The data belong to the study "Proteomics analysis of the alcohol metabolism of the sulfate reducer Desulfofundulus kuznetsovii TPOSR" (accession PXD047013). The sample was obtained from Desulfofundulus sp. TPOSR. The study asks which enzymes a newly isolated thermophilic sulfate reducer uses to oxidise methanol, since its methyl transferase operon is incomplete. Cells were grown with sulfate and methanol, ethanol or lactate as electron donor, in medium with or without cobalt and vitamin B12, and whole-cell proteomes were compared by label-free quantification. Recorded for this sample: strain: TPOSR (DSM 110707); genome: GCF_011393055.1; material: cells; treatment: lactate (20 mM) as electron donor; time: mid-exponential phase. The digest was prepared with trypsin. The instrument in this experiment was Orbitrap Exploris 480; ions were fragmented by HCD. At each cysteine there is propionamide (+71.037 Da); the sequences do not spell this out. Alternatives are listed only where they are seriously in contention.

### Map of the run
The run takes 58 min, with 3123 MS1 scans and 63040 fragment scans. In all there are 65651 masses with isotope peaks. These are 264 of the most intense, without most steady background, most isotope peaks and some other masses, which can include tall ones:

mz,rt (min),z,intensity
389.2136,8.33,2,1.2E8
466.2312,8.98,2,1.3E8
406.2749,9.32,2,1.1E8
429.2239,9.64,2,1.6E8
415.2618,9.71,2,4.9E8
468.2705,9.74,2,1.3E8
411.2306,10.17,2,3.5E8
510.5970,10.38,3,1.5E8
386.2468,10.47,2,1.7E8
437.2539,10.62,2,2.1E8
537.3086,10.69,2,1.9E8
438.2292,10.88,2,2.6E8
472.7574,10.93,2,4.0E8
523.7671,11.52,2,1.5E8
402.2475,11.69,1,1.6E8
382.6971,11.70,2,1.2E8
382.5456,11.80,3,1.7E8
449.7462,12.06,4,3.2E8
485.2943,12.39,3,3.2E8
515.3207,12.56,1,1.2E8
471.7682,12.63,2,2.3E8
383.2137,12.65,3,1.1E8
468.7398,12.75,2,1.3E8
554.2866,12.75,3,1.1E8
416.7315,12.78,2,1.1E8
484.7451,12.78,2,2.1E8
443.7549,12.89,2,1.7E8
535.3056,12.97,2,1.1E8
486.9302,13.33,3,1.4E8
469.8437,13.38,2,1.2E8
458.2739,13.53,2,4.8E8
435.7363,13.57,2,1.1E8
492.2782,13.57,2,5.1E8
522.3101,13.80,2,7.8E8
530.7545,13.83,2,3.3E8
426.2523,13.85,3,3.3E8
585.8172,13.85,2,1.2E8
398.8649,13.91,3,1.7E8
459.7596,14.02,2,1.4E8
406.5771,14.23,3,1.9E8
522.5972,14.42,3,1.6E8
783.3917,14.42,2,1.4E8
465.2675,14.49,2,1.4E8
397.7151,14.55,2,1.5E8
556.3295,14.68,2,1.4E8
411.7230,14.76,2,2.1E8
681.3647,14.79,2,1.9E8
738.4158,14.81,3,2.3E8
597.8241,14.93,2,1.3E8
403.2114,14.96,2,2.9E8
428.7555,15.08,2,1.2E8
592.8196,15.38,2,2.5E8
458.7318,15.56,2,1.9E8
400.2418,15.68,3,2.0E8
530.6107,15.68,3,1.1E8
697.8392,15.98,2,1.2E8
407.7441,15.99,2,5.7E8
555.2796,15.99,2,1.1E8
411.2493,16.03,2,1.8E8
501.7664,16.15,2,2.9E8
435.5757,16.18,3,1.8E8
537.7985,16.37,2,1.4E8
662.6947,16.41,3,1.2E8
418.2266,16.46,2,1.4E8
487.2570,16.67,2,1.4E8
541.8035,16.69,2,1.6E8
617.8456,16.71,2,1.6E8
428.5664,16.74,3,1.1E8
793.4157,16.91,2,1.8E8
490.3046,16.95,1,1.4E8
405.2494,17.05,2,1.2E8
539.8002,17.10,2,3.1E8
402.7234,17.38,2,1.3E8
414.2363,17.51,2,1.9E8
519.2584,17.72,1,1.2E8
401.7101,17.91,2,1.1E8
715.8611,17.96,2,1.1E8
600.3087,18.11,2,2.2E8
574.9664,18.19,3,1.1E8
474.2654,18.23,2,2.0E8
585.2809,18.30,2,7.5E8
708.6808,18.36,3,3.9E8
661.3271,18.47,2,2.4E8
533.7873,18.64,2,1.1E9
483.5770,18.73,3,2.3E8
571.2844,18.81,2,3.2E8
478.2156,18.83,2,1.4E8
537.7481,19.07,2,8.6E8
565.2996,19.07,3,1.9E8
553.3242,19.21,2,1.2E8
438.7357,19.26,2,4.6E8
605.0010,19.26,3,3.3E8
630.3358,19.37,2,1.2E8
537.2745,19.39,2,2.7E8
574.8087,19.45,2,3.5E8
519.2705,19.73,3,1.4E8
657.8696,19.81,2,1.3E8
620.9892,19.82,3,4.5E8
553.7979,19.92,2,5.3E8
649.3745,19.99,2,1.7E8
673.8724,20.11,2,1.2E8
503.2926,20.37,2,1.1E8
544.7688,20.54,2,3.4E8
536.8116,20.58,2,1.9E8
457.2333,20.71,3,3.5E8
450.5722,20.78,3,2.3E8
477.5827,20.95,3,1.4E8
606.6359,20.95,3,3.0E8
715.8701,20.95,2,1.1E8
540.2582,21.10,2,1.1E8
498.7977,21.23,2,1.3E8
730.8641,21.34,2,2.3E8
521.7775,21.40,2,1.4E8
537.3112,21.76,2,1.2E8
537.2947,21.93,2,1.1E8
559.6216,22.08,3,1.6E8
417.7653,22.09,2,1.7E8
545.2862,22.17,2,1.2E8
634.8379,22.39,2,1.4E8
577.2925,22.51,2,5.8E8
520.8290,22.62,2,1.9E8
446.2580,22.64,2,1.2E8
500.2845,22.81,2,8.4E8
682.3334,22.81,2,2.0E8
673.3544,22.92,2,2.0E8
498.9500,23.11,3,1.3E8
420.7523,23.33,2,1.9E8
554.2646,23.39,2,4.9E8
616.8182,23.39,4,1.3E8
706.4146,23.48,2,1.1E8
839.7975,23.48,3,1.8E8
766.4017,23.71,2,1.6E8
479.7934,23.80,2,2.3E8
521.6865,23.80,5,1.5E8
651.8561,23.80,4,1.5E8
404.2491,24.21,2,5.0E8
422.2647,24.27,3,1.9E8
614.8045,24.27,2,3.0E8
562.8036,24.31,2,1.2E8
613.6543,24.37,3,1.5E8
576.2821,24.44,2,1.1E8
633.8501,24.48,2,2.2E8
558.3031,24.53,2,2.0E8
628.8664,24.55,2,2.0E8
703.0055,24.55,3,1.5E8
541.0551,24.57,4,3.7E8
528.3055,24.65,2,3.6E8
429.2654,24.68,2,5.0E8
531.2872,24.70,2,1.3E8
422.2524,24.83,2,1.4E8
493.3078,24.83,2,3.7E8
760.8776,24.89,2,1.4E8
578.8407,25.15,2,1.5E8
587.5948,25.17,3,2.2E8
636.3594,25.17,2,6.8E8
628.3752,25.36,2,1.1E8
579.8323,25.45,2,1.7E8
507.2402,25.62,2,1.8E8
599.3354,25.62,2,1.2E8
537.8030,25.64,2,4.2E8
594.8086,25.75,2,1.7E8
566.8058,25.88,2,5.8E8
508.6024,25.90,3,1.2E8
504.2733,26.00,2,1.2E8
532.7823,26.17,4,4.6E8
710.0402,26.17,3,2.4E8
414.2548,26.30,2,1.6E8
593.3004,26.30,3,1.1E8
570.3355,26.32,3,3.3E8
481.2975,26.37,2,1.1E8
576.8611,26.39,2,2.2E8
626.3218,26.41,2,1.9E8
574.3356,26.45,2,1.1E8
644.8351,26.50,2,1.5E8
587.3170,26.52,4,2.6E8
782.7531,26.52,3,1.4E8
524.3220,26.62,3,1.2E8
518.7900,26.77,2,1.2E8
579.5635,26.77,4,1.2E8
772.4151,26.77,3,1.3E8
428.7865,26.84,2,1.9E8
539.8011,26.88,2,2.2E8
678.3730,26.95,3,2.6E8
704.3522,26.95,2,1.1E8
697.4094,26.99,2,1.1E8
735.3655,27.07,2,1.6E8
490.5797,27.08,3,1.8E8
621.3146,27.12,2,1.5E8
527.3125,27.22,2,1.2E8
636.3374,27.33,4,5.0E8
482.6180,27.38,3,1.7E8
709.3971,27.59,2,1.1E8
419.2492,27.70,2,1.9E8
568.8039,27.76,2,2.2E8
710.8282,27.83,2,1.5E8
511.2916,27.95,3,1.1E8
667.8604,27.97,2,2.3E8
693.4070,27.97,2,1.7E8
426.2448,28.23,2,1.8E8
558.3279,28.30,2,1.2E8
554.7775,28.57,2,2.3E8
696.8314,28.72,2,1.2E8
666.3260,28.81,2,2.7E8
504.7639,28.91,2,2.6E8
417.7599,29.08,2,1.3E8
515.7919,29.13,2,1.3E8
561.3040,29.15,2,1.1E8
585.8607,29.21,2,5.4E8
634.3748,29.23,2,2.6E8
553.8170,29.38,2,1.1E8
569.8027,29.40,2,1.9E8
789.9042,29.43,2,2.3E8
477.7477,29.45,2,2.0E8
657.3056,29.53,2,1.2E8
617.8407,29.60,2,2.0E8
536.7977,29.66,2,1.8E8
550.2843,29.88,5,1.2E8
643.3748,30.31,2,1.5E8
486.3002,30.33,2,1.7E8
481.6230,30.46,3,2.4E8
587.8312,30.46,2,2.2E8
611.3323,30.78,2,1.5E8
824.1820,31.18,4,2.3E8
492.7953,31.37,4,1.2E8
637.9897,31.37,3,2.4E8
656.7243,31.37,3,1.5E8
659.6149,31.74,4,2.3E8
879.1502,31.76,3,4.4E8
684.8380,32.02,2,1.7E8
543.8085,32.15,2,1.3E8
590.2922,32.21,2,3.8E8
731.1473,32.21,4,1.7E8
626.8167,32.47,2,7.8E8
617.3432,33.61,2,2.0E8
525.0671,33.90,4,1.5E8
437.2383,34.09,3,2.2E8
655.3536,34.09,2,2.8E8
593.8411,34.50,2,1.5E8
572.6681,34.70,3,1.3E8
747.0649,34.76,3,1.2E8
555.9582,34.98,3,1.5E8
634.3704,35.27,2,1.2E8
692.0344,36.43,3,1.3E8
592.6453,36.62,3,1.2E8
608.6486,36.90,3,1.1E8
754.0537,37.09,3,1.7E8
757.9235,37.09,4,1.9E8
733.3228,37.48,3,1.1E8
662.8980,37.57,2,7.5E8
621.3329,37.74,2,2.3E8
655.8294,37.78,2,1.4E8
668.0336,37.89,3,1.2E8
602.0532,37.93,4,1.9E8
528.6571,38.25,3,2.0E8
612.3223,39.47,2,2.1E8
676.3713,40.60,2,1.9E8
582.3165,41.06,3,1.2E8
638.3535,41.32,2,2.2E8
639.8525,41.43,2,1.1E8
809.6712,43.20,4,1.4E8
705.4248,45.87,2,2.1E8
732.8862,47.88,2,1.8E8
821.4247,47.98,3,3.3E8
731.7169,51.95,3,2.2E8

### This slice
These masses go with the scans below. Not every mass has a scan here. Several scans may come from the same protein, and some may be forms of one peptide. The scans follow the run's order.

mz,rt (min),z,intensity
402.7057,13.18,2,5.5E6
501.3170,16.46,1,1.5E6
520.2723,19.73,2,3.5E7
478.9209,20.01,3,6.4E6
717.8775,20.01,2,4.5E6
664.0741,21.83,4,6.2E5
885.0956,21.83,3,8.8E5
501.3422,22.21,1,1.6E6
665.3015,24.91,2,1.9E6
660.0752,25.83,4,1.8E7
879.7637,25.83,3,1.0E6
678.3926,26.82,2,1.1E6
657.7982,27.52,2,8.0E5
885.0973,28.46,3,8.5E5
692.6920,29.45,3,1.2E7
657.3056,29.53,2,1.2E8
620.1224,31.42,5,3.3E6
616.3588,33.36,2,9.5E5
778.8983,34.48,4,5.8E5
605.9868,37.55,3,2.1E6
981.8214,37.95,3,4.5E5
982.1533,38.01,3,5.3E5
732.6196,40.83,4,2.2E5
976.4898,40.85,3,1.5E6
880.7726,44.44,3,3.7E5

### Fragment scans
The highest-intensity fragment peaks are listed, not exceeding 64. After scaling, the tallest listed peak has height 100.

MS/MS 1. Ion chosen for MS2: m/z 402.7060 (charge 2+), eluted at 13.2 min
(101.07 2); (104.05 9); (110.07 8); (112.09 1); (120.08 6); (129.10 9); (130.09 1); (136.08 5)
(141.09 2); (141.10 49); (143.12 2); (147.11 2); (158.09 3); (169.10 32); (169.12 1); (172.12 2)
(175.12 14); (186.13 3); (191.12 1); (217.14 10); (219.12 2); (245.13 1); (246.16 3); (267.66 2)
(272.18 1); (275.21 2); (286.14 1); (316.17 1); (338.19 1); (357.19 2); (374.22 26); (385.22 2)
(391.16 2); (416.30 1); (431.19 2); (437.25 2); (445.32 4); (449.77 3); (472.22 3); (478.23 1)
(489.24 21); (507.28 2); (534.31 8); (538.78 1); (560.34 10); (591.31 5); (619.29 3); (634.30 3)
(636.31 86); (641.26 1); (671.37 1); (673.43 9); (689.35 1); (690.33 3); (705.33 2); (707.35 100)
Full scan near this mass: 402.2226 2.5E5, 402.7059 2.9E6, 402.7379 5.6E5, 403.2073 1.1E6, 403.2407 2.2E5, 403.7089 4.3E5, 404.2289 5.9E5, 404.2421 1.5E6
Marked peaks:
ion	m/z
y1 +R	175.12
y2 +A	246.16
y3 +Q	374.22
y4 +D	489.24
y5 +F	636.31
y6 +A	707.35
b2 +PA	169.10
b3 +F	316.17
b4 +D	431.19
y1-NH3	158.09
y3-NH3	357.19
y4-NH3	472.22
y5-NH3	619.29
a2	141.10
internal AF-CO	191.12
internal AF	219.12
internal FDQ	391.16
imm(Q)	101.07
imm(R-NH3)	112.09
imm(F)	120.08
Putative peptide: PAFDQAR (99%)

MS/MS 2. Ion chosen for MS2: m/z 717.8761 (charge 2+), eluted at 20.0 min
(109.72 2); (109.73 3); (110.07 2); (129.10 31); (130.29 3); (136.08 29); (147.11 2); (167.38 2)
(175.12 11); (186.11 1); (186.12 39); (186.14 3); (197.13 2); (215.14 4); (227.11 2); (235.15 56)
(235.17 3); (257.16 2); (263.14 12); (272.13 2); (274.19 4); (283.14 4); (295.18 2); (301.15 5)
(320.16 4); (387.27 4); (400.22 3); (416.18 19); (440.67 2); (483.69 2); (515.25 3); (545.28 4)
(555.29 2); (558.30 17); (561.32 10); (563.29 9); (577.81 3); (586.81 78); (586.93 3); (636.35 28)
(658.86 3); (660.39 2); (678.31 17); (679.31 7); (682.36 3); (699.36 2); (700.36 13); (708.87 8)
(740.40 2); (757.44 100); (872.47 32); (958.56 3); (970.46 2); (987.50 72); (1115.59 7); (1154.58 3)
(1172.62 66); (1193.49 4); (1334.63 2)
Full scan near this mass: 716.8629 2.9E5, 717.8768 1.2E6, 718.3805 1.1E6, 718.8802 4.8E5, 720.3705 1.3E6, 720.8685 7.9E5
Marked peaks:
ion	m/z
y1 +R	175.12
y2 +V	274.19
y3 +I	387.27
y4 +C	561.32
y5 +V	660.39
y6 +P	757.44
y7 +D	872.47
y8 +D	987.50
y9 +K	1115.59
y9++	558.30
y10 +G	1172.62
y10++	586.81
y11++ +V	636.35
b2 +YV	263.14
b3 +G	320.16
b5 +KD	563.29
b6 +D	678.31
y2-NH3	257.16
y10-H2O++	577.81
b5-H2O	545.28
a2	235.15
p-H2O++	708.87
internal GK	186.12
internal PV	197.13
internal GKD	301.15
internal VGKD	400.22
internal GKDD	416.18
imm(Y)	136.08
Putative peptide: YVGKDDPVCIVR (99%)

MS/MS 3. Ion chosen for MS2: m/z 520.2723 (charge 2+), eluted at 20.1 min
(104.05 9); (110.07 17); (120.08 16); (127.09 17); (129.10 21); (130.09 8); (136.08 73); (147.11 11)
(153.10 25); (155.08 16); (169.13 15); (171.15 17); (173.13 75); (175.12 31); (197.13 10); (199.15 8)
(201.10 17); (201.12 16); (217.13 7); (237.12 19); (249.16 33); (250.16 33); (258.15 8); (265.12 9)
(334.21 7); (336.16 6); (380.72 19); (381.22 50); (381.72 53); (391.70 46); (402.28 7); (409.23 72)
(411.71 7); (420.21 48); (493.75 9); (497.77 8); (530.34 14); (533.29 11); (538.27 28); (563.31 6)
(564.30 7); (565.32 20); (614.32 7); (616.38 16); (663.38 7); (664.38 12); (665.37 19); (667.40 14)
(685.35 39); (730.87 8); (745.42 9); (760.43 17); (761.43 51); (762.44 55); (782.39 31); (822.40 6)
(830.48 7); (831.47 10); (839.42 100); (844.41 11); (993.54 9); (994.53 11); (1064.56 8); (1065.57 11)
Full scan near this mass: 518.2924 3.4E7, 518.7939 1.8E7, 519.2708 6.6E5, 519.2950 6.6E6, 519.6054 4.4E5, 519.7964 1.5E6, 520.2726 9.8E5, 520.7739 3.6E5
Marked peaks:
ion	m/z
y1 +R	175.12
y3 +PH	409.23
y4 +E	538.27
y5 +F	685.35
y6 +P	782.39
y6++	391.70
y7 +G	839.42
y7++	420.21
b2 +SL	201.12
b3 +G	258.15
y7-NH3	822.40
a2	173.13
imm(H)	110.07
imm(F)	120.08
Putative peptide: SLGPFEPHR (99%)

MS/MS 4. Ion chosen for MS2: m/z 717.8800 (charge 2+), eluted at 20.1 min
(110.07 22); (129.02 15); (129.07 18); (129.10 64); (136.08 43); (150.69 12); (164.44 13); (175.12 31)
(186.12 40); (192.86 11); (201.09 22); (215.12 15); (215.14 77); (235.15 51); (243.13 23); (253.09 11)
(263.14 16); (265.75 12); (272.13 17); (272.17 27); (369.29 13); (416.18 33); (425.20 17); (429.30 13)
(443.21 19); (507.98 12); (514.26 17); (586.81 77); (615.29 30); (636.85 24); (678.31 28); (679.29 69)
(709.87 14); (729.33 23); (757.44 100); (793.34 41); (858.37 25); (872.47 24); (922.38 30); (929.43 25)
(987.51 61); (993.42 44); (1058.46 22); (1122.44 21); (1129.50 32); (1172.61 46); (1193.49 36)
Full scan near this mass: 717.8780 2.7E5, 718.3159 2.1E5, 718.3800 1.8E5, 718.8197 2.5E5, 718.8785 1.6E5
Same precursor as scan 2 and at about the same time. Shared peaks include scan 2's b2, b6, y1, y6, y7, y10 and y10++.
Marked peaks:
ion	m/z
y1 +R	175.12
y6	757.44
y7 +D	872.47
y10 +GKD	1172.61
y10++	586.81
b2 +YV	263.14
b6	678.31
a2	235.15
internal GKDD	416.18
imm(Y)	136.08
Putative peptide: YVGKDDPVCIVR (90%)
Probable co-eluting peptide: EIAEAENPM(+15.99)EMR (2+), giving b2 243.13, b4 443.21, y5 679.29, y6 793.34, y7 922.38, y8 993.42

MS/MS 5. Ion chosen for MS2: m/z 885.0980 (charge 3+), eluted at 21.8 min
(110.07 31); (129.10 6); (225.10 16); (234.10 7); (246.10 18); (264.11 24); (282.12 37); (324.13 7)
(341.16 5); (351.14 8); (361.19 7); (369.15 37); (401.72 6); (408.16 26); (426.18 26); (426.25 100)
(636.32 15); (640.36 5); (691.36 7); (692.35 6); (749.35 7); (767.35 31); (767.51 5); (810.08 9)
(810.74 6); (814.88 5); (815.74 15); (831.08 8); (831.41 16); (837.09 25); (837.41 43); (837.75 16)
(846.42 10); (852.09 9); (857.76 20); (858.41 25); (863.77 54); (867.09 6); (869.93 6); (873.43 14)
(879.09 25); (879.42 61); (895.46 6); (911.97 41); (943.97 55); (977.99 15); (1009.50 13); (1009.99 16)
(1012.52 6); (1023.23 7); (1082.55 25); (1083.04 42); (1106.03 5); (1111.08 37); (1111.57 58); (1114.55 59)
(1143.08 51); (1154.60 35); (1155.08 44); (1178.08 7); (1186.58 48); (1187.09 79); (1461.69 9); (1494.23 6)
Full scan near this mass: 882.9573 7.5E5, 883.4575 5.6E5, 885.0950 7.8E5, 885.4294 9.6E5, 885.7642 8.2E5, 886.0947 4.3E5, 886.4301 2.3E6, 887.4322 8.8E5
Marked peaks:
ion	m/z
y4	426.25
y17++	943.97
y20++ +PLM	1114.55
y21++ +G	1143.08
y22++ +S	1186.58
b3 +GSH	282.12
b4 +S	369.15
b5 +G	426.18
b7 +PL	636.32
b8 +M	767.35
y10-H2O	1111.57
y17-CH4SO++	911.97
y20-CH4SO++	1082.55
b3-H2O	264.11
b4-H2O	351.14
b5-H2O	408.16
b8-H2O	749.35
a4	341.16
p-CH4SO+++	863.77
p-H2O+++	879.09
p-NH3+++	879.42
internal SH	225.10
imm(H)	110.07
y22++ isotope	1187.09
Putative peptide: GSHSGPLMPVSM(+15.99)QQATPSRFDGPPR (90%)

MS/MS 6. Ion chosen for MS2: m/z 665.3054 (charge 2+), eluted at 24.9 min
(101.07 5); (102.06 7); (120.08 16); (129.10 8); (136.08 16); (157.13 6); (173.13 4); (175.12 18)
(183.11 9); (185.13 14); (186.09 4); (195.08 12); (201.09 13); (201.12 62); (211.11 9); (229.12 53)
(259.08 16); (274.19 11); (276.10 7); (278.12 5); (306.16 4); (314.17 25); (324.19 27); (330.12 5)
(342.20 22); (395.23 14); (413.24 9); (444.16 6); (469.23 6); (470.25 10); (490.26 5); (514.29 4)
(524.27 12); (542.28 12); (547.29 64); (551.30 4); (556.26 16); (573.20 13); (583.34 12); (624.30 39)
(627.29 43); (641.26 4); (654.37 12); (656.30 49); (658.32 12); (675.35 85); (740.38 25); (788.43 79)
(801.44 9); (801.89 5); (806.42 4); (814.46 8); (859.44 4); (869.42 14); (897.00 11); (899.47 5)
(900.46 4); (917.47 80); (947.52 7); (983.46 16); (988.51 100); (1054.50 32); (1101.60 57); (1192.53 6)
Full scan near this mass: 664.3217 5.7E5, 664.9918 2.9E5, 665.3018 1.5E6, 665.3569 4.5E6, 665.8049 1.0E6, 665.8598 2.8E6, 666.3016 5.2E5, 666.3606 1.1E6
Marked peaks:
ion	m/z
y1 +R	175.12
y2 +M	306.16
y3 +Y	469.23
y4 +S	556.26
y5 +A	627.29
y6 +I	740.38
y7 +E	869.42
y8 +N	983.46
y9 +A	1054.50
b2 +QM(+15.99)	276.10
b2-NH3	259.08
b3-NH3	330.12
b4-NH3	444.16
b5-NH3	573.20
a1	101.07
p-H2O++	656.30
internal EIA	314.17
imm(E)	102.06
imm(Y)	136.08
Putative peptide: QM(+15.99)ANEIASYMR (99%)
Probable co-eluting peptide: EVLAEIQGSEVR (2+), giving b2 229.12, y2 274.19, b3 342.20, b4 413.24, y4 490.26, b5 542.28, y5 547.29, y6 675.35, y7 788.43, y8 917.47, y9 988.51, y10 1101.60

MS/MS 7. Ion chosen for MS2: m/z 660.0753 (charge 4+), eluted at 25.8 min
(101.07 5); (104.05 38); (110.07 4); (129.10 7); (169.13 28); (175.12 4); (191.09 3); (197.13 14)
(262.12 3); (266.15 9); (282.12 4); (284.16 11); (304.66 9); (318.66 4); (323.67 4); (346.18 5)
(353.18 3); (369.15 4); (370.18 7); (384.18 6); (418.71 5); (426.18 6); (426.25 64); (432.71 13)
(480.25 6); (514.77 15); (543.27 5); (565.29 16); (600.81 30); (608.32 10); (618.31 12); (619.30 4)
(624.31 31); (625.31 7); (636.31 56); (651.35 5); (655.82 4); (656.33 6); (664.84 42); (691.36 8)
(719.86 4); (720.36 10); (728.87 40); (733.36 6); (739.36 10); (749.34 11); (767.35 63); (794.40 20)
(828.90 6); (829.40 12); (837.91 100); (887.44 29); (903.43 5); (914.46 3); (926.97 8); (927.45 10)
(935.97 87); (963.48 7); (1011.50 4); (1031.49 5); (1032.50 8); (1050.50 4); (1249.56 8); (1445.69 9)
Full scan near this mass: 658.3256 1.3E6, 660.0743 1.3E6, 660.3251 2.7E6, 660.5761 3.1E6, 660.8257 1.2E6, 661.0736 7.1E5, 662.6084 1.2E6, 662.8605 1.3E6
Against scan 5, this peptide measures about 16.00 Da lighter. The peaks in common include scan 5's b3, b4, b5, b7, b8 and y4. Moved by the same mass, divided by the ion's charge: scan 5's y17++ to 935.97.
Marked peaks:
ion	m/z
y1 +R	175.12
y4 +GPP	426.25
y9++	514.77
y10++ +T	565.29
y11++ +A	600.81
y12++ +Q	664.84
y13++ +Q	728.87
y14++ +M	794.40
y15++ +S	837.91
y16++ +V	887.44
y17++ +P	935.97
y17+++	624.31
b3 +GSH	282.12
b4 +S	369.15
b5 +G	426.18
b6++ +P	262.12
b7 +L	636.31
b7++	318.66
b8 +M	767.35
b8++	384.18
b9++ +P	432.71
b10 +V	963.48
y8-NH3	914.46
y9-NH3	1011.50
y12-NH3++	656.33
y13-H2O++	719.86
y13-NH3++	720.36
y15-H2O++	828.90
y15-NH3++	829.40
y17-NH3++	927.45
b7-H2O	618.31
b8-H2O	749.34
b11-H2O	1032.50
a7	608.32
a8	739.36
p-NH3++++	655.82
internal PV-CO	169.13
internal PV	197.13
internal PVS-H2O	266.15
internal PVS	284.16
imm(Q)	101.07
imm(M)	104.05
imm(H)	110.07
Putative peptide: GSHSGPLMPVSMQQATPSRFDGPPR (99%)

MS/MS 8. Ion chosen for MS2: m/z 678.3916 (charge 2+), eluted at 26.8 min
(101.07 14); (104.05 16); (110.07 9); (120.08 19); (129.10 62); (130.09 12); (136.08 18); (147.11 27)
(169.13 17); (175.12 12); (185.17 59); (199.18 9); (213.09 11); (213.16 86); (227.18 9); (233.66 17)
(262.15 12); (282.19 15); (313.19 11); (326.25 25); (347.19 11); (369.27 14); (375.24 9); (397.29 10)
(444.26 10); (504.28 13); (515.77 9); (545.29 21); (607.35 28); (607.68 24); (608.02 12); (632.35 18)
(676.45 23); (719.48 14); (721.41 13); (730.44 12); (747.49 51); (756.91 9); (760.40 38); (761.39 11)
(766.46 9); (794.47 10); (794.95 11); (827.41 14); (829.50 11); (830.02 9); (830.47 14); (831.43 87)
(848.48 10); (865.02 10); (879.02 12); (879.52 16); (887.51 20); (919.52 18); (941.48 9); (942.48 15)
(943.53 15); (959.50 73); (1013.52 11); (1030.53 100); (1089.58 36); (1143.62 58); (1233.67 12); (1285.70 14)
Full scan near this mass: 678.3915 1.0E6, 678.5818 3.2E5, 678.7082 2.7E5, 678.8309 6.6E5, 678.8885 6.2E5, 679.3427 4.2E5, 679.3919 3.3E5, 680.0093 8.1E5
Marked peaks:
ion	m/z
y1 +R	175.12
y2 +S	262.15
y3 +L	375.24
y4 +E	504.28
y5 +Q	632.35
y6 +Q	760.40
y7 +A	831.43
y8 +Q	959.50
y9 +A	1030.53
y9++	515.77
y10 +L	1143.62
b2 +VL	213.16
b3 +L	326.25
b4 +A	397.29
y8-H2O	941.48
y8-NH3	942.48
y9-NH3	1013.52
a2	185.17
internal LL-CO	199.18
internal LL	227.18
internal LAQ	313.19
imm(Q)	101.07
Putative peptide: VLLAQAQQELSR (99%)

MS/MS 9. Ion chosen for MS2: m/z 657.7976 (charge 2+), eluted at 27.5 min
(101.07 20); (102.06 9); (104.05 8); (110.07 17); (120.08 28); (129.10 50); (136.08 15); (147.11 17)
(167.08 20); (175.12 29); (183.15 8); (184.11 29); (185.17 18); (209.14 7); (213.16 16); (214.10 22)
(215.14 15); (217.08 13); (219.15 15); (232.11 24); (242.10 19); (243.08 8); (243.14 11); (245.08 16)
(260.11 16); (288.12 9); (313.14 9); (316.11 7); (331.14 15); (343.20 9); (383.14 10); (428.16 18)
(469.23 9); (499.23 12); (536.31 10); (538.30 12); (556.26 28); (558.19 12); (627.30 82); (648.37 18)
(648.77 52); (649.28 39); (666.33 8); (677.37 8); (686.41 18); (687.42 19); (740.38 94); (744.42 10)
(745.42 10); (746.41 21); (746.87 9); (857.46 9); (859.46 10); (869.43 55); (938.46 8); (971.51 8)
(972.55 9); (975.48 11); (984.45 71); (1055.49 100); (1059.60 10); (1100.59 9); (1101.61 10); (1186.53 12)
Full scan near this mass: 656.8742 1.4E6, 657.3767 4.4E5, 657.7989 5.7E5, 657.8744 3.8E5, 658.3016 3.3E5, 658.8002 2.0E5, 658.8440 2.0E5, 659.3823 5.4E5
Relative to scan 6, the neutral mass is about 15.02 Da lighter. Recurring here: scan 6's y1, y3, y4, y5, y6 and y7.
Marked peaks:
ion	m/z
y1 +R	175.12
y3 +YM	469.23
y4 +S	556.26
y5 +A	627.30
y6 +I	740.38
y7 +E	869.43
y8 +N(+0.98)	984.45
y9 +A	1055.49
y10 +M	1186.53
b2 +QM	260.11
b3 +A	331.14
b2-H2O	242.10
b2-NH3	243.08
b3-H2O	313.14
b4-H2O	428.16
b5-NH3	558.19
a1	101.07
a2	232.11
p-NH3++	649.28
internal EI-CO	215.14
internal N(+0.98)E-CO	217.08
internal EI	243.14
internal N(+0.98)E	245.08
internal AN(+0.98)E	316.11
imm(E)	102.06
imm(M)	104.05
imm(Y)	136.08
Putative peptide: QMAN(+0.98)EIASYMR (99%)

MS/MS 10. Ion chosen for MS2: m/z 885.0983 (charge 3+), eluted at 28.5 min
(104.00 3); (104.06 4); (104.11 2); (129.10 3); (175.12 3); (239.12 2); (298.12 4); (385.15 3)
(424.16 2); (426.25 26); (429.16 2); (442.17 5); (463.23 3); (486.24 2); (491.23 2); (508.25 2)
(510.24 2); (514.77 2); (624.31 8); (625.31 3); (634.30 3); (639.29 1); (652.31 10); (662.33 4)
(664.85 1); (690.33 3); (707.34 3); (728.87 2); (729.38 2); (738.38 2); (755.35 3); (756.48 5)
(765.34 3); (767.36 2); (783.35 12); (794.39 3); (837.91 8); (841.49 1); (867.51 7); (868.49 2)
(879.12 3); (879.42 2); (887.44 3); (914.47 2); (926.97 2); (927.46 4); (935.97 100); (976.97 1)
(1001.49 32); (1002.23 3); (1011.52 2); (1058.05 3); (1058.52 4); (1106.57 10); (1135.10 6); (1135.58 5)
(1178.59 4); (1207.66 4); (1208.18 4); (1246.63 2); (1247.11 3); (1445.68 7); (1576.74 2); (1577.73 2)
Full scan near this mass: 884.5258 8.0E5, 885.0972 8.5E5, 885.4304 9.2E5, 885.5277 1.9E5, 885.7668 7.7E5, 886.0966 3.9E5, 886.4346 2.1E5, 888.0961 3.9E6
Relative to scan 7, this peptide measures about 16.00 Da heavier. Shared peaks include that scan's y1, y4, y9++, y13++, y14++, y15++, y16++ and y17++. Shifted by that mass: that scan's b3 to 298.12, b4 to 385.15, b5 to 442.17, b7 to 652.31, b8 to 783.35.
Marked peaks:
ion	m/z
y1 +R	175.12
y4 +GPP	426.25
y9++	514.77
y13++	728.87
y14++ +M	794.39
y15++ +S	837.91
y16++ +V	887.44
y17++ +P	935.97
y18++ +M	1001.49
y20++ +PL	1106.57
y22++ +SG	1178.59
b3 +GSH(+15.99)	298.12
b4 +S	385.15
b5 +G	442.17
b7 +PL	652.31
b8 +M	783.35
y17-H2O++	926.97
y17-NH3++	927.46
b5-H2O	424.16
b7-H2O	634.30
b8-H2O	765.34
a7	624.31
a8	755.35
p-NH3+++	879.42
Putative peptide: GSH(+15.99)SGPLMPVSMQQATPSRFDGPPR (99%)

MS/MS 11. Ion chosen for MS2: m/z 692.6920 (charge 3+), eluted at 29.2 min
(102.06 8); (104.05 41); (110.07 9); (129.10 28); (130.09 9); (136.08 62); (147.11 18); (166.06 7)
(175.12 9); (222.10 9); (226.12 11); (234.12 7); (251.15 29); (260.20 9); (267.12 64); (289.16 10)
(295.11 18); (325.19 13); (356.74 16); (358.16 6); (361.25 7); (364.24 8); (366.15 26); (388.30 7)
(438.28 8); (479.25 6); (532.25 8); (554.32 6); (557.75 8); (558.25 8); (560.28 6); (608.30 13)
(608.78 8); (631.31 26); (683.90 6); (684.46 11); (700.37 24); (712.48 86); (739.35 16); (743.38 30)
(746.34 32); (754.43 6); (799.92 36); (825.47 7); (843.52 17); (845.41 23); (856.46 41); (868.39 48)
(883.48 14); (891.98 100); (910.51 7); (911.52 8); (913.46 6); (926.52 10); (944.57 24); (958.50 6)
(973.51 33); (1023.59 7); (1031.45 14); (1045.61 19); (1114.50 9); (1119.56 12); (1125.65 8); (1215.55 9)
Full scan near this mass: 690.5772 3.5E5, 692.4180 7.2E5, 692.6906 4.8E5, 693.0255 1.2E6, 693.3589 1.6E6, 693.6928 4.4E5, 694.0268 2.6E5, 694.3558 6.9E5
Marked peaks:
ion	m/z
y1 +K	147.11
y3 +LK	388.30
y6 +PQV	712.48
y6++	356.74
y7 +M	843.52
y8 +T	944.57
y9 +T	1045.61
y15++	913.46
b2 +LH	251.15
b3 +L	364.24
b5 +DE	608.30
b6 +M	739.35
b7 +E	868.39
b8 +Y	1031.45
y1-H2O	129.10
y1-NH3	130.09
b9-H2O	1114.50
b9-H2O++	557.75
b10-H2O	1215.55
internal PQV	325.19
internal LDE	358.16
internal PQVL	438.28
imm(E)	102.06
imm(M)	104.05
imm(H)	110.07
imm(Y)	136.08
b9-H2O++ isotope	558.25
Putative peptide: LHLDEMEYTTMPQVLKK (99%)
Probable co-eluting peptide: TIDRVDPLLTLK (2+), giving y2 260.20, y3 361.25, y6 684.46, b6 700.37, b8 910.51, b9 1023.59

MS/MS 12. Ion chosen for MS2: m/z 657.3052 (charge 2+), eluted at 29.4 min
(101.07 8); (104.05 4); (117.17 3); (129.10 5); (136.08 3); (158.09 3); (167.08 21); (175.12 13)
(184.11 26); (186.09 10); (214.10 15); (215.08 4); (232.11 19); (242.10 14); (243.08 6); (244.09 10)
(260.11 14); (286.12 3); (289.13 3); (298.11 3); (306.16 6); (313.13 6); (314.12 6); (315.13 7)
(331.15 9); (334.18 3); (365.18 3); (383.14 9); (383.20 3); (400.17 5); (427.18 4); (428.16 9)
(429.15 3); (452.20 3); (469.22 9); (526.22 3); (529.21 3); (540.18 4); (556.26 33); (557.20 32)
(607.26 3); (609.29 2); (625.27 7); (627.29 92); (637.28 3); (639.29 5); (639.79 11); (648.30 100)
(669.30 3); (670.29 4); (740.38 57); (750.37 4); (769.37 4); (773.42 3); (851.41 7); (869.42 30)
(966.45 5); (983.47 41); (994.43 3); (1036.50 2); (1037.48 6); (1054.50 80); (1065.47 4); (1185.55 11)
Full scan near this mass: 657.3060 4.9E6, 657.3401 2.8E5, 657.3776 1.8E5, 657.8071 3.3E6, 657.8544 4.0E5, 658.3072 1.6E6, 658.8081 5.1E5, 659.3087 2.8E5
Against scan 9, the neutral mass is about 0.98 Da lighter. The peaks in common include that scan's b2, b3, y1, y3, y4, y5, y6 and y7. Shifted by that mass: that scan's y8 to 983.47, y9 to 1054.50, y10 to 1185.55.
Marked peaks:
ion	m/z
y1 +R	175.12
y2 +M	306.16
y3 +Y	469.22
y4 +S	556.26
y5 +A	627.29
y6 +I	740.38
y7 +E	869.42
y8 +N	983.47
y9 +A	1054.50
y10 +M	1185.55
b2 +QM	260.11
b3 +A	331.15
y1-NH3	158.09
y2-NH3	289.13
y3-NH3	452.20
y5-H2O	609.29
y7-H2O	851.41
y8-NH3	966.45
y9-H2O	1036.50
y9-NH3	1037.48
b2-H2O	242.10
b2-NH3	243.08
b3-H2O	313.13
b3-NH3	314.12
b4-H2O	427.18
b4-NH3	428.16
b6-H2O	669.30
b6-NH3	670.29
a1	101.07
a2	232.11
p-H2O++	648.30
internal AN	186.09
internal NE	244.09
internal ANE	315.13
imm(M)	104.05
imm(Y)	136.08
Putative peptide: QMANEIASYMR (99%)

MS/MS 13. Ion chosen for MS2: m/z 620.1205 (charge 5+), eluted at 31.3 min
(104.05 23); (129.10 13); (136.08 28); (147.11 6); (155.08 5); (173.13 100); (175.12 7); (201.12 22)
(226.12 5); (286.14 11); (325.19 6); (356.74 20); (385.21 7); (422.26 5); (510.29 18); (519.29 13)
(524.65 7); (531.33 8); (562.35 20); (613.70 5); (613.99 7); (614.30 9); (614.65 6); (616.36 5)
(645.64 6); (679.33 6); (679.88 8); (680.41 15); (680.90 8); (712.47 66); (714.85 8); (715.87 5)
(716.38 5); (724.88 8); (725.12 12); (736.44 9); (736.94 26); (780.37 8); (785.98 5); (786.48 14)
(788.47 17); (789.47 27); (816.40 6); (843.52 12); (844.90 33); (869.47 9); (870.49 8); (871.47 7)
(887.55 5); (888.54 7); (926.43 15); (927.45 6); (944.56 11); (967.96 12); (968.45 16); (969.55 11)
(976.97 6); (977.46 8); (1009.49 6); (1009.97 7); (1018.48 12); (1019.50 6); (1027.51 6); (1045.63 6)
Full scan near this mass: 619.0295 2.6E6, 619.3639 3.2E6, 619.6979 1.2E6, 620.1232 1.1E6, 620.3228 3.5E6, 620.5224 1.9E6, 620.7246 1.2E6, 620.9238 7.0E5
Relative to scan 11, this peptide measures about 1020.51 Da heavier. Recurring here: that scan's y1, y6, y6++, y7 and y8.
Marked peaks:
ion	m/z
y1 +K	147.11
y6	712.47
y6++	356.74
y7 +M	843.52
y7++	422.26
y8 +T	944.56
b2 +SL	201.12
y1-H2O	129.10
a2	173.13
internal PQV	325.19
imm(M)	104.05
imm(Y)	136.08
Putative peptide: SLGPFEPHRLHLDEMEYTTMPQVLKK (60%); none of these (40%)

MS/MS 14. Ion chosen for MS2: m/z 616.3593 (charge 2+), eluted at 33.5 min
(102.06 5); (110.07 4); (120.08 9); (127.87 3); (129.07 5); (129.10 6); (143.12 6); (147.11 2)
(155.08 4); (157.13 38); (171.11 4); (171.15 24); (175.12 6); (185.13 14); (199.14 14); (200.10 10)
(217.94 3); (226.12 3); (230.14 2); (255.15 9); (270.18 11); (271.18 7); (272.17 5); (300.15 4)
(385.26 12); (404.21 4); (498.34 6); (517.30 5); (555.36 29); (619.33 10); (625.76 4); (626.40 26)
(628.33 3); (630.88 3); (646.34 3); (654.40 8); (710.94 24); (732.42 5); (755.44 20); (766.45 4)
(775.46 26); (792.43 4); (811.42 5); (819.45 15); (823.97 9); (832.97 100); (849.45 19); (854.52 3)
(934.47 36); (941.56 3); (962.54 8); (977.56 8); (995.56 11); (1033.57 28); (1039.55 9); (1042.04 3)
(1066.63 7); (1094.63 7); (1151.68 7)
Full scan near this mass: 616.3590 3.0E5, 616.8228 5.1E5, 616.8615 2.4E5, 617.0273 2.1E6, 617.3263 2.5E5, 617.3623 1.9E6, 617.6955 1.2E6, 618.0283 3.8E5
Marked peaks:
ion	m/z
y1 +K	147.11
y4 +AEG	404.21
y5 +L	517.30
y7 +FQ	792.43
y8 +G	849.45
y9 +L	962.54
y10 +A	1033.57
b2 +VV	199.14
b3 +A	270.18
y1-H2O	129.10
y6-NH3	628.33
a2	171.15
imm(E)	102.06
imm(F)	120.08
Putative peptide: VVALGFQLAEGK (99%)
Probable co-eluting peptide: AGAVDSIMDVVR (2+), giving b2 129.07, y1 175.12, b3 200.10, y5 619.33, y7 819.45, y8 934.47

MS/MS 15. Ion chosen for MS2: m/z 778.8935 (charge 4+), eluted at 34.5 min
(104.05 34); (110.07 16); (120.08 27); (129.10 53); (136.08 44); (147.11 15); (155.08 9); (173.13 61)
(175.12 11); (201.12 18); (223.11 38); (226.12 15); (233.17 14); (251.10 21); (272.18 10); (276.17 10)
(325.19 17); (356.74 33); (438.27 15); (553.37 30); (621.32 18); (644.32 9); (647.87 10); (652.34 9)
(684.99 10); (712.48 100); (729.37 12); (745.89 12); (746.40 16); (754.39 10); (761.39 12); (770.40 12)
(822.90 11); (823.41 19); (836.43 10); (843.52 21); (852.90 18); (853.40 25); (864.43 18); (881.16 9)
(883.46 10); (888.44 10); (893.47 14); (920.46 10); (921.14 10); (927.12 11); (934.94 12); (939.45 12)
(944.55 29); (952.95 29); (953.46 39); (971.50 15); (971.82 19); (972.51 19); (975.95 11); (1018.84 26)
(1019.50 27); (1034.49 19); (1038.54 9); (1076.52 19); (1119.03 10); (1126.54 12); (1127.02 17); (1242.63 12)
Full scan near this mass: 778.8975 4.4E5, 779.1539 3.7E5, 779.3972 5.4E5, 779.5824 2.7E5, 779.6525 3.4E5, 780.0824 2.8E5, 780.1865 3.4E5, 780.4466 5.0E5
Marked peaks:
ion	m/z
y1 +K	147.11
y6	712.48
y6++	356.74
y7 +M	843.52
y8 +T	944.55
y17++	1038.54
y24+++	971.50
b2 +SL	201.12
b11++	644.32
b14++ +LDE	822.90
b15++ +M	888.44
b16++ +E	952.95
b17++ +Y	1034.49
y1-H2O	129.10
b9-H2O	1019.50
b18-NH3++	1076.52
b19-H2O++	1126.54
b19-NH3++	1127.02
a2	173.13
internal GP	155.08
internal PQ	226.12
internal PQV	325.19
internal PQVL	438.27
imm(M)	104.05
imm(H)	110.07
imm(F)	120.08
imm(Y)	136.08
b14++ isotope	823.41
b16++ isotope	953.46
Putative peptide: SLGPFEPH(+15.99)RLHLDEMEYTTMPQVLKK (10%); SLGPFEPHRLH(+15.99)LDEMEYTTMPQVLKK (10%); SLGPFEPHRLHLDEM(+15.99)EYTTMPQVLKK (5%); SLGP(+15.99)FEPHRLHLDEMEYTTMPQVLKK (5%); none of these (70%)
The peaks do not settle the modification site.

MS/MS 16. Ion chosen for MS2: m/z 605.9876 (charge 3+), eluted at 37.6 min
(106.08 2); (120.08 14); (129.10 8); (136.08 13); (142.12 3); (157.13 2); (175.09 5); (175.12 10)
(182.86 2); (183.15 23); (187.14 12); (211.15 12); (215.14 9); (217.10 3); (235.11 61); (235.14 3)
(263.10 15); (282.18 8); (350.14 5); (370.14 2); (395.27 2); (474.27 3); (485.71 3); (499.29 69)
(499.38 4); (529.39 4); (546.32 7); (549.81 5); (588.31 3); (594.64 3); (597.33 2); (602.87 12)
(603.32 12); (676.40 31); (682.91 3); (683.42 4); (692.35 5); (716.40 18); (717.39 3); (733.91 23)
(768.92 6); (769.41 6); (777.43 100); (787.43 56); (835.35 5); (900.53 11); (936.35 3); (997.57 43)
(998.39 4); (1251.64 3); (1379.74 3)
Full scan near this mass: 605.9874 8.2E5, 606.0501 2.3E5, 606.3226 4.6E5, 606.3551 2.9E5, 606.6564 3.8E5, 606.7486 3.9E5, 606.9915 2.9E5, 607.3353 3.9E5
Marked peaks:
ion	m/z
y1 +R	175.12
y4 +LLK	529.39
y8++	546.32
y9++ +I	602.87
y10++ +F	676.40
y11++ +D	733.91
y12++ +S	777.43
b2 +DF	263.10
b3 +S	350.14
y12-NH3++	768.92
a2	235.11
imm(F)	120.08
imm(Y)	136.08
Putative peptide: DFSDFINRYELLKR (99%)

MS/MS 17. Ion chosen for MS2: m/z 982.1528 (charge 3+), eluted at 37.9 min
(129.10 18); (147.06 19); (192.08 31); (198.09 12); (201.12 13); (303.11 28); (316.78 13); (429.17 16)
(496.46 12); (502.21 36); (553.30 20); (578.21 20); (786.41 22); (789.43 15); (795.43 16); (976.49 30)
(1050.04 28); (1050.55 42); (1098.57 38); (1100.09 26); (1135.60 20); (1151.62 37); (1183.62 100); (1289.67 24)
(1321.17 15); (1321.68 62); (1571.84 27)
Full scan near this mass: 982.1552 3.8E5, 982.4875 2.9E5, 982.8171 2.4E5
Marked peaks:
ion	m/z
y9	1098.57
y13	1571.84
y13++	786.41
y18++	1050.04
y21++ +PAV	1183.62
y24++ +SGM	1321.17
b2 +CQ	303.11
b5 +SGM	578.21
y21-CH4SO++	1151.62
a1	147.06
internal PAVGEV	553.30
y18++ isotope	1050.55
y24++ isotope	1321.68
Putative peptide: CQSGMPAVGEVLEPFTKPHLVSGWM(+15.99)R isolated at M+1 (30%); CQSGMPAVGEVLEPFTKPHLVSGW(+15.99)MR isolated at M+1 (15%); CQSGMPAVGEVLEPFTKPH(+15.99)LVSGWMR isolated at M+1 (10%); CQSGMPAVGEVLEPFTKP(+15.99)HLVSGWMR isolated at M+1 (5%); none of these (40%)
The peaks do not settle the modification site.

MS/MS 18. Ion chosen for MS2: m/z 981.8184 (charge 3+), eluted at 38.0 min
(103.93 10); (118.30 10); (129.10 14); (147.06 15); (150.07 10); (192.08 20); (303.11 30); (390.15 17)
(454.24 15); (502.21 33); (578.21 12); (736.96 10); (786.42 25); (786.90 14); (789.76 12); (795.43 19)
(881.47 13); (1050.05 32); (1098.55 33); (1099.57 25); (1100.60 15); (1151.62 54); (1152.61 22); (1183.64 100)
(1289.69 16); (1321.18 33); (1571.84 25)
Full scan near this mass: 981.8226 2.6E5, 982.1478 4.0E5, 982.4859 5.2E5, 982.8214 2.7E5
Marked peaks:
ion	m/z
y9	1098.55
y13	1571.84
y13++	786.42
y18++	1050.05
y19++ +V	1099.57
y21++ +PA	1183.64
y24++ +SGM	1321.18
b2 +CQ	303.11
b3 +S	390.15
b5 +GM	578.21
y21-CH4SO++	1151.62
a1	147.06
Putative peptide: CQSGMPAVGEVLEPFTKPHLVSGWM(+15.99)R (90%)

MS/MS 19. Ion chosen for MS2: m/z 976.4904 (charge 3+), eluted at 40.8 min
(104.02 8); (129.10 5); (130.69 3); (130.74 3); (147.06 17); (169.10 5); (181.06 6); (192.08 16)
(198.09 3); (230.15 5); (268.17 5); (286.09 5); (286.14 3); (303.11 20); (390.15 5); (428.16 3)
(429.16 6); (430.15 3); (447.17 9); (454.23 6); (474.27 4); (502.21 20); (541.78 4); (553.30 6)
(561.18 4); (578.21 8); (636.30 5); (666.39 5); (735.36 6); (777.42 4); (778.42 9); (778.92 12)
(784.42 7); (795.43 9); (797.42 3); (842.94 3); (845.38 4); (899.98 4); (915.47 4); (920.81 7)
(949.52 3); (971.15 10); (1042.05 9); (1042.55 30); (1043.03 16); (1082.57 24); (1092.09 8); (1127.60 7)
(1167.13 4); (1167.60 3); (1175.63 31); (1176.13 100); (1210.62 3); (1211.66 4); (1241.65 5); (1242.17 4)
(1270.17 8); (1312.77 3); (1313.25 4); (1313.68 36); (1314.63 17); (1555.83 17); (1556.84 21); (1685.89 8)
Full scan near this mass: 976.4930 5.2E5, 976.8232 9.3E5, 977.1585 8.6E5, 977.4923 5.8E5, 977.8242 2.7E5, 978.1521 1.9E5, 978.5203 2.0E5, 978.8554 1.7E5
Relative to scan 18, the neutral mass is about 15.98 Da lighter. The peaks in common include that scan's b2, b3 and b5. Shifted by that mass, divided by the ion's charge: that scan's y9 to 1082.57, y13 to 1555.83, y13++ to 778.42, y18++ to 1042.05, y21++ to 1175.63.
Marked peaks:
ion	m/z
y5	636.30
y6 +V	735.36
y9 +PHL	1082.57
y9++	541.78
y13	1555.83
y13++	778.42
y14++ +E	842.94
y18++	1042.05
y21++ +PAV	1175.63
b2 +CQ	303.11
b3 +S	390.15
b4 +G	447.17
b5 +M	578.21
b8 +PAV	845.38
y21-NH3++	1167.13
b2-NH3	286.09
b4-H2O	429.16
b4-NH3	430.15
b5-NH3	561.18
a1	147.06
internal PAV	268.17
internal VGE	286.14
internal PAVGE	454.23
internal PFTK	474.27
internal PAVGEV	553.30
y13++ isotope	778.92
y13 isotope	1556.84
Putative peptide: CQSGMPAVGEVLEPFTKPHLVSGWMR (90%)

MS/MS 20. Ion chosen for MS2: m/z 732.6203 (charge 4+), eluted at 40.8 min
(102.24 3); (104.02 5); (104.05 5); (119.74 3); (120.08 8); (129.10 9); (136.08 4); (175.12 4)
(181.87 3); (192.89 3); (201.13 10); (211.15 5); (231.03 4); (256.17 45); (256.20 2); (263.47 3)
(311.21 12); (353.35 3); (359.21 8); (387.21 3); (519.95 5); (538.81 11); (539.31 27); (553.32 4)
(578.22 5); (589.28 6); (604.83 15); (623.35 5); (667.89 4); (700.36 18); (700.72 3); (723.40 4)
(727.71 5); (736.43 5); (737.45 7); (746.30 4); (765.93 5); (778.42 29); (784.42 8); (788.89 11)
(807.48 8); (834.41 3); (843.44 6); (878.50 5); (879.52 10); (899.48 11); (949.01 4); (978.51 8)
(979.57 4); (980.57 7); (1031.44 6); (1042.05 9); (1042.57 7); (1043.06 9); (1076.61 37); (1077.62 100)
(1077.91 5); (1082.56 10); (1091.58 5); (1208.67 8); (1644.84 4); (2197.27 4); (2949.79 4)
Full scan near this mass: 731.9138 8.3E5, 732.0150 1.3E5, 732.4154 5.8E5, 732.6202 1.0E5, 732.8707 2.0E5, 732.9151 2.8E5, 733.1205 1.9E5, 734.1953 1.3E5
The same neutral mass as scan 19, at another charge and at about the same time. Recurring here: scan 19's b5, y9, y13++ and y18++.
Marked peaks:
ion	m/z
y1 +R	175.12
y9	1082.56
y13++	778.42
y15++ +LE	899.48
y16++ +V	949.01
y18++ +GE	1042.05
y19++ +V	1091.58
b5	578.22
b7 +PA	746.30
b10 +VGE	1031.44
y14-NH3++	834.41
imm(M)	104.05
imm(F)	120.08
Putative peptide: CQSGMPAVGEVLEPFTKPHLVSGWMR (90%)

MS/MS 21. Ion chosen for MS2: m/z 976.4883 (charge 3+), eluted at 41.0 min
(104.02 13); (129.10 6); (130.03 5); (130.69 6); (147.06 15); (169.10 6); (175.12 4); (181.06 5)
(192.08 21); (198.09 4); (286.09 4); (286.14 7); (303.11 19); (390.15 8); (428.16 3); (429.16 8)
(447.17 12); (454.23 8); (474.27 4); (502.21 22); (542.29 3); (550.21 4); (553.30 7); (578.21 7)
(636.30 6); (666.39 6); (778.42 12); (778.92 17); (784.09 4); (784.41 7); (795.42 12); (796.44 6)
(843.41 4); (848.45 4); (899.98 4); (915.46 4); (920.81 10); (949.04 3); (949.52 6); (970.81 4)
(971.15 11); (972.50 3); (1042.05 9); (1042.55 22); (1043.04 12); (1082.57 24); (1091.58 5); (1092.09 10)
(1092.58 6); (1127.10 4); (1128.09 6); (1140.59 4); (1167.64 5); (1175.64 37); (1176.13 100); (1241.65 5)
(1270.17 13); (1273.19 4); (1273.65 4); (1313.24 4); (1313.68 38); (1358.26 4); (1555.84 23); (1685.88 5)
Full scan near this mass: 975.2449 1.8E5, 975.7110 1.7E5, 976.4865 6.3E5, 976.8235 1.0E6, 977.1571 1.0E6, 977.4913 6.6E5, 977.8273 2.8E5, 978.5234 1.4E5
Same precursor as scan 19 and at about the same time. The peaks in common include scan 19's b4, b5, y5, y9, y13, y13++, y18++ and y21++.
Marked peaks:
ion	m/z
y1 +R	175.12
y5	636.30
y7 +LV	848.45
y9 +PH	1082.57
y13	1555.84
y13++	778.42
y16++ +VLE	949.04
y18++ +GE	1042.05
y19++ +V	1091.58
y20++ +A	1127.10
y21++ +P	1175.64
b2 +CQ	303.11
b3 +S	390.15
b4 +G	447.17
b5 +M	578.21
b2-NH3	286.09
b4-H2O	429.16
a1	147.06
p-NH3+++	970.81
internal VGE	286.14
internal PAVGE	454.23
internal PFTK	474.27
internal PAVGEV	553.30
y13++ isotope	778.92
p-NH3+++ isotope	971.15
y18++ isotope	1042.55
y21++ isotope	1176.13
Putative peptide: CQSGMPAVGEVLEPFTKPHLVSGWMR (90%)

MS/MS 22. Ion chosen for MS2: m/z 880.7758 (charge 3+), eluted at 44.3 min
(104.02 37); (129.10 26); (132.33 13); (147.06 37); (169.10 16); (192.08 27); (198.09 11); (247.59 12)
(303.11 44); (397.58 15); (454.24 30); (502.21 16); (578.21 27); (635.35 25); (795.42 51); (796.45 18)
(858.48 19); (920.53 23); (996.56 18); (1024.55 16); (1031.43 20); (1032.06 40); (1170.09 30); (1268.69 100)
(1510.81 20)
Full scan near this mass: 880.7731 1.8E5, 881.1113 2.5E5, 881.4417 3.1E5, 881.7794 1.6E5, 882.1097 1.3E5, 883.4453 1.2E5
Relative to scan 21, the neutral mass is about 287.14 Da lighter. The peaks in common include scan 21's b2 and b5. Shifted by that mass, divided by the ion's charge: that scan's y9 to 795.42 (y7 here), y13 to 1268.69 (y11 here), y21++ to 1032.06 (y19++ here).
Marked peaks:
ion	m/z
y7	795.42
y9 +TK	1024.55
y11 +PF	1268.69
y13 +LE	1510.81
y19++	1032.06
b2 +CQ	303.11
b5 +SGM	578.21
b10	1031.43
y14-H2O++	796.45
a1	147.06
internal PA	169.10
internal PAVGE	454.24
Putative peptide: CQSGMPAVGEVLEPFTKPHLVSGW (90%)

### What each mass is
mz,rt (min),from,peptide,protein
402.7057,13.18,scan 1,PAFDQAR,fbp
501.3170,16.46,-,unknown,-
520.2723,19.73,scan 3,SLGPFEPHR,fbp
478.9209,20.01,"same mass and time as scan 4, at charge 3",YVGKDDPVCIVR,fbp
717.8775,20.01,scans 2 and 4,YVGKDDPVCIVR,fbp
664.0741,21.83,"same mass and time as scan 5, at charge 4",GSHSGPLMPVSM(+15.99)QQATPSRFDGPPR,fbp
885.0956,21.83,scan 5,GSHSGPLMPVSM(+15.99)QQATPSRFDGPPR,fbp
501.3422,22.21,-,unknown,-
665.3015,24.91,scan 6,QM(+15.99)ANEIASYMR,fbp
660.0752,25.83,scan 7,GSHSGPLMPVSMQQATPSRFDGPPR,fbp
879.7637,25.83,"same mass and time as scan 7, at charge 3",GSHSGPLMPVSMQQATPSRFDGPPR,fbp
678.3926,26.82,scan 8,VLLAQAQQELSR,Peptidase family M23 (A0A1M6C278)
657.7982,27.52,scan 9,QMAN(+0.98)EIASYMR,fbp
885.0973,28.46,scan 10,GSH(+15.99)SGPLMPVSMQQATPSRFDGPPR,fbp
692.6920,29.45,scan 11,LHLDEMEYTTMPQVLKK,fbp
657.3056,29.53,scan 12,QMANEIASYMR,fbp
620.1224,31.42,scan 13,SLGPFEPHRLHLDEMEYTTMPQVLKK (uncertain),"fbp, if the peptide is right"
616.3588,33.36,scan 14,VVALGFQLAEGK,fbp
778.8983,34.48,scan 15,SLGPFEPH(+15.99)RLHLDEMEYTTMPQVLKK (only a guess),"fbp, if the peptide is right"
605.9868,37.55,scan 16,DFSDFINRYELLKR,Peptidase family M23 (A0A1M6C278)
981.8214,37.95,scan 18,CQSGMPAVGEVLEPFTKPHLVSGWM(+15.99)R,fbp
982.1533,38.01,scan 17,CQSGMPAVGEVLEPFTKPHLVSGWM(+15.99)R isolated at M+1 (only a guess),"fbp, if the peptide is right"
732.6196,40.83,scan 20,CQSGMPAVGEVLEPFTKPHLVSGWMR,fbp
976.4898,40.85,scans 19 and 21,CQSGMPAVGEVLEPFTKPHLVSGWMR,fbp
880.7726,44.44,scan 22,CQSGMPAVGEVLEPFTKPHLVSGW,fbp

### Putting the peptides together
- Scans 1, 2, 3, 4, 5, 6, 7, 9, 10, 11, 12, 14, 18, 19, 20, 21 and 22: 9 peptides of Fructose-1,6-bisphosphate aldolase/phosphatase (fbp, A0A1M6EZI1, Desulfofundulus thermosubterraneus). These scans cover residues 227-301 and 312-355 of its 364 residues. Scans 13, 15 and 17 may belong here too.
- Scans 8 and 16: 2 peptides of Peptidase family M23 (SAMN02745219_00569, A0A1M6C278, Desulfofundulus thermosubterraneus). These scans cover residues 135-148 and 204-215 of its 377 residues.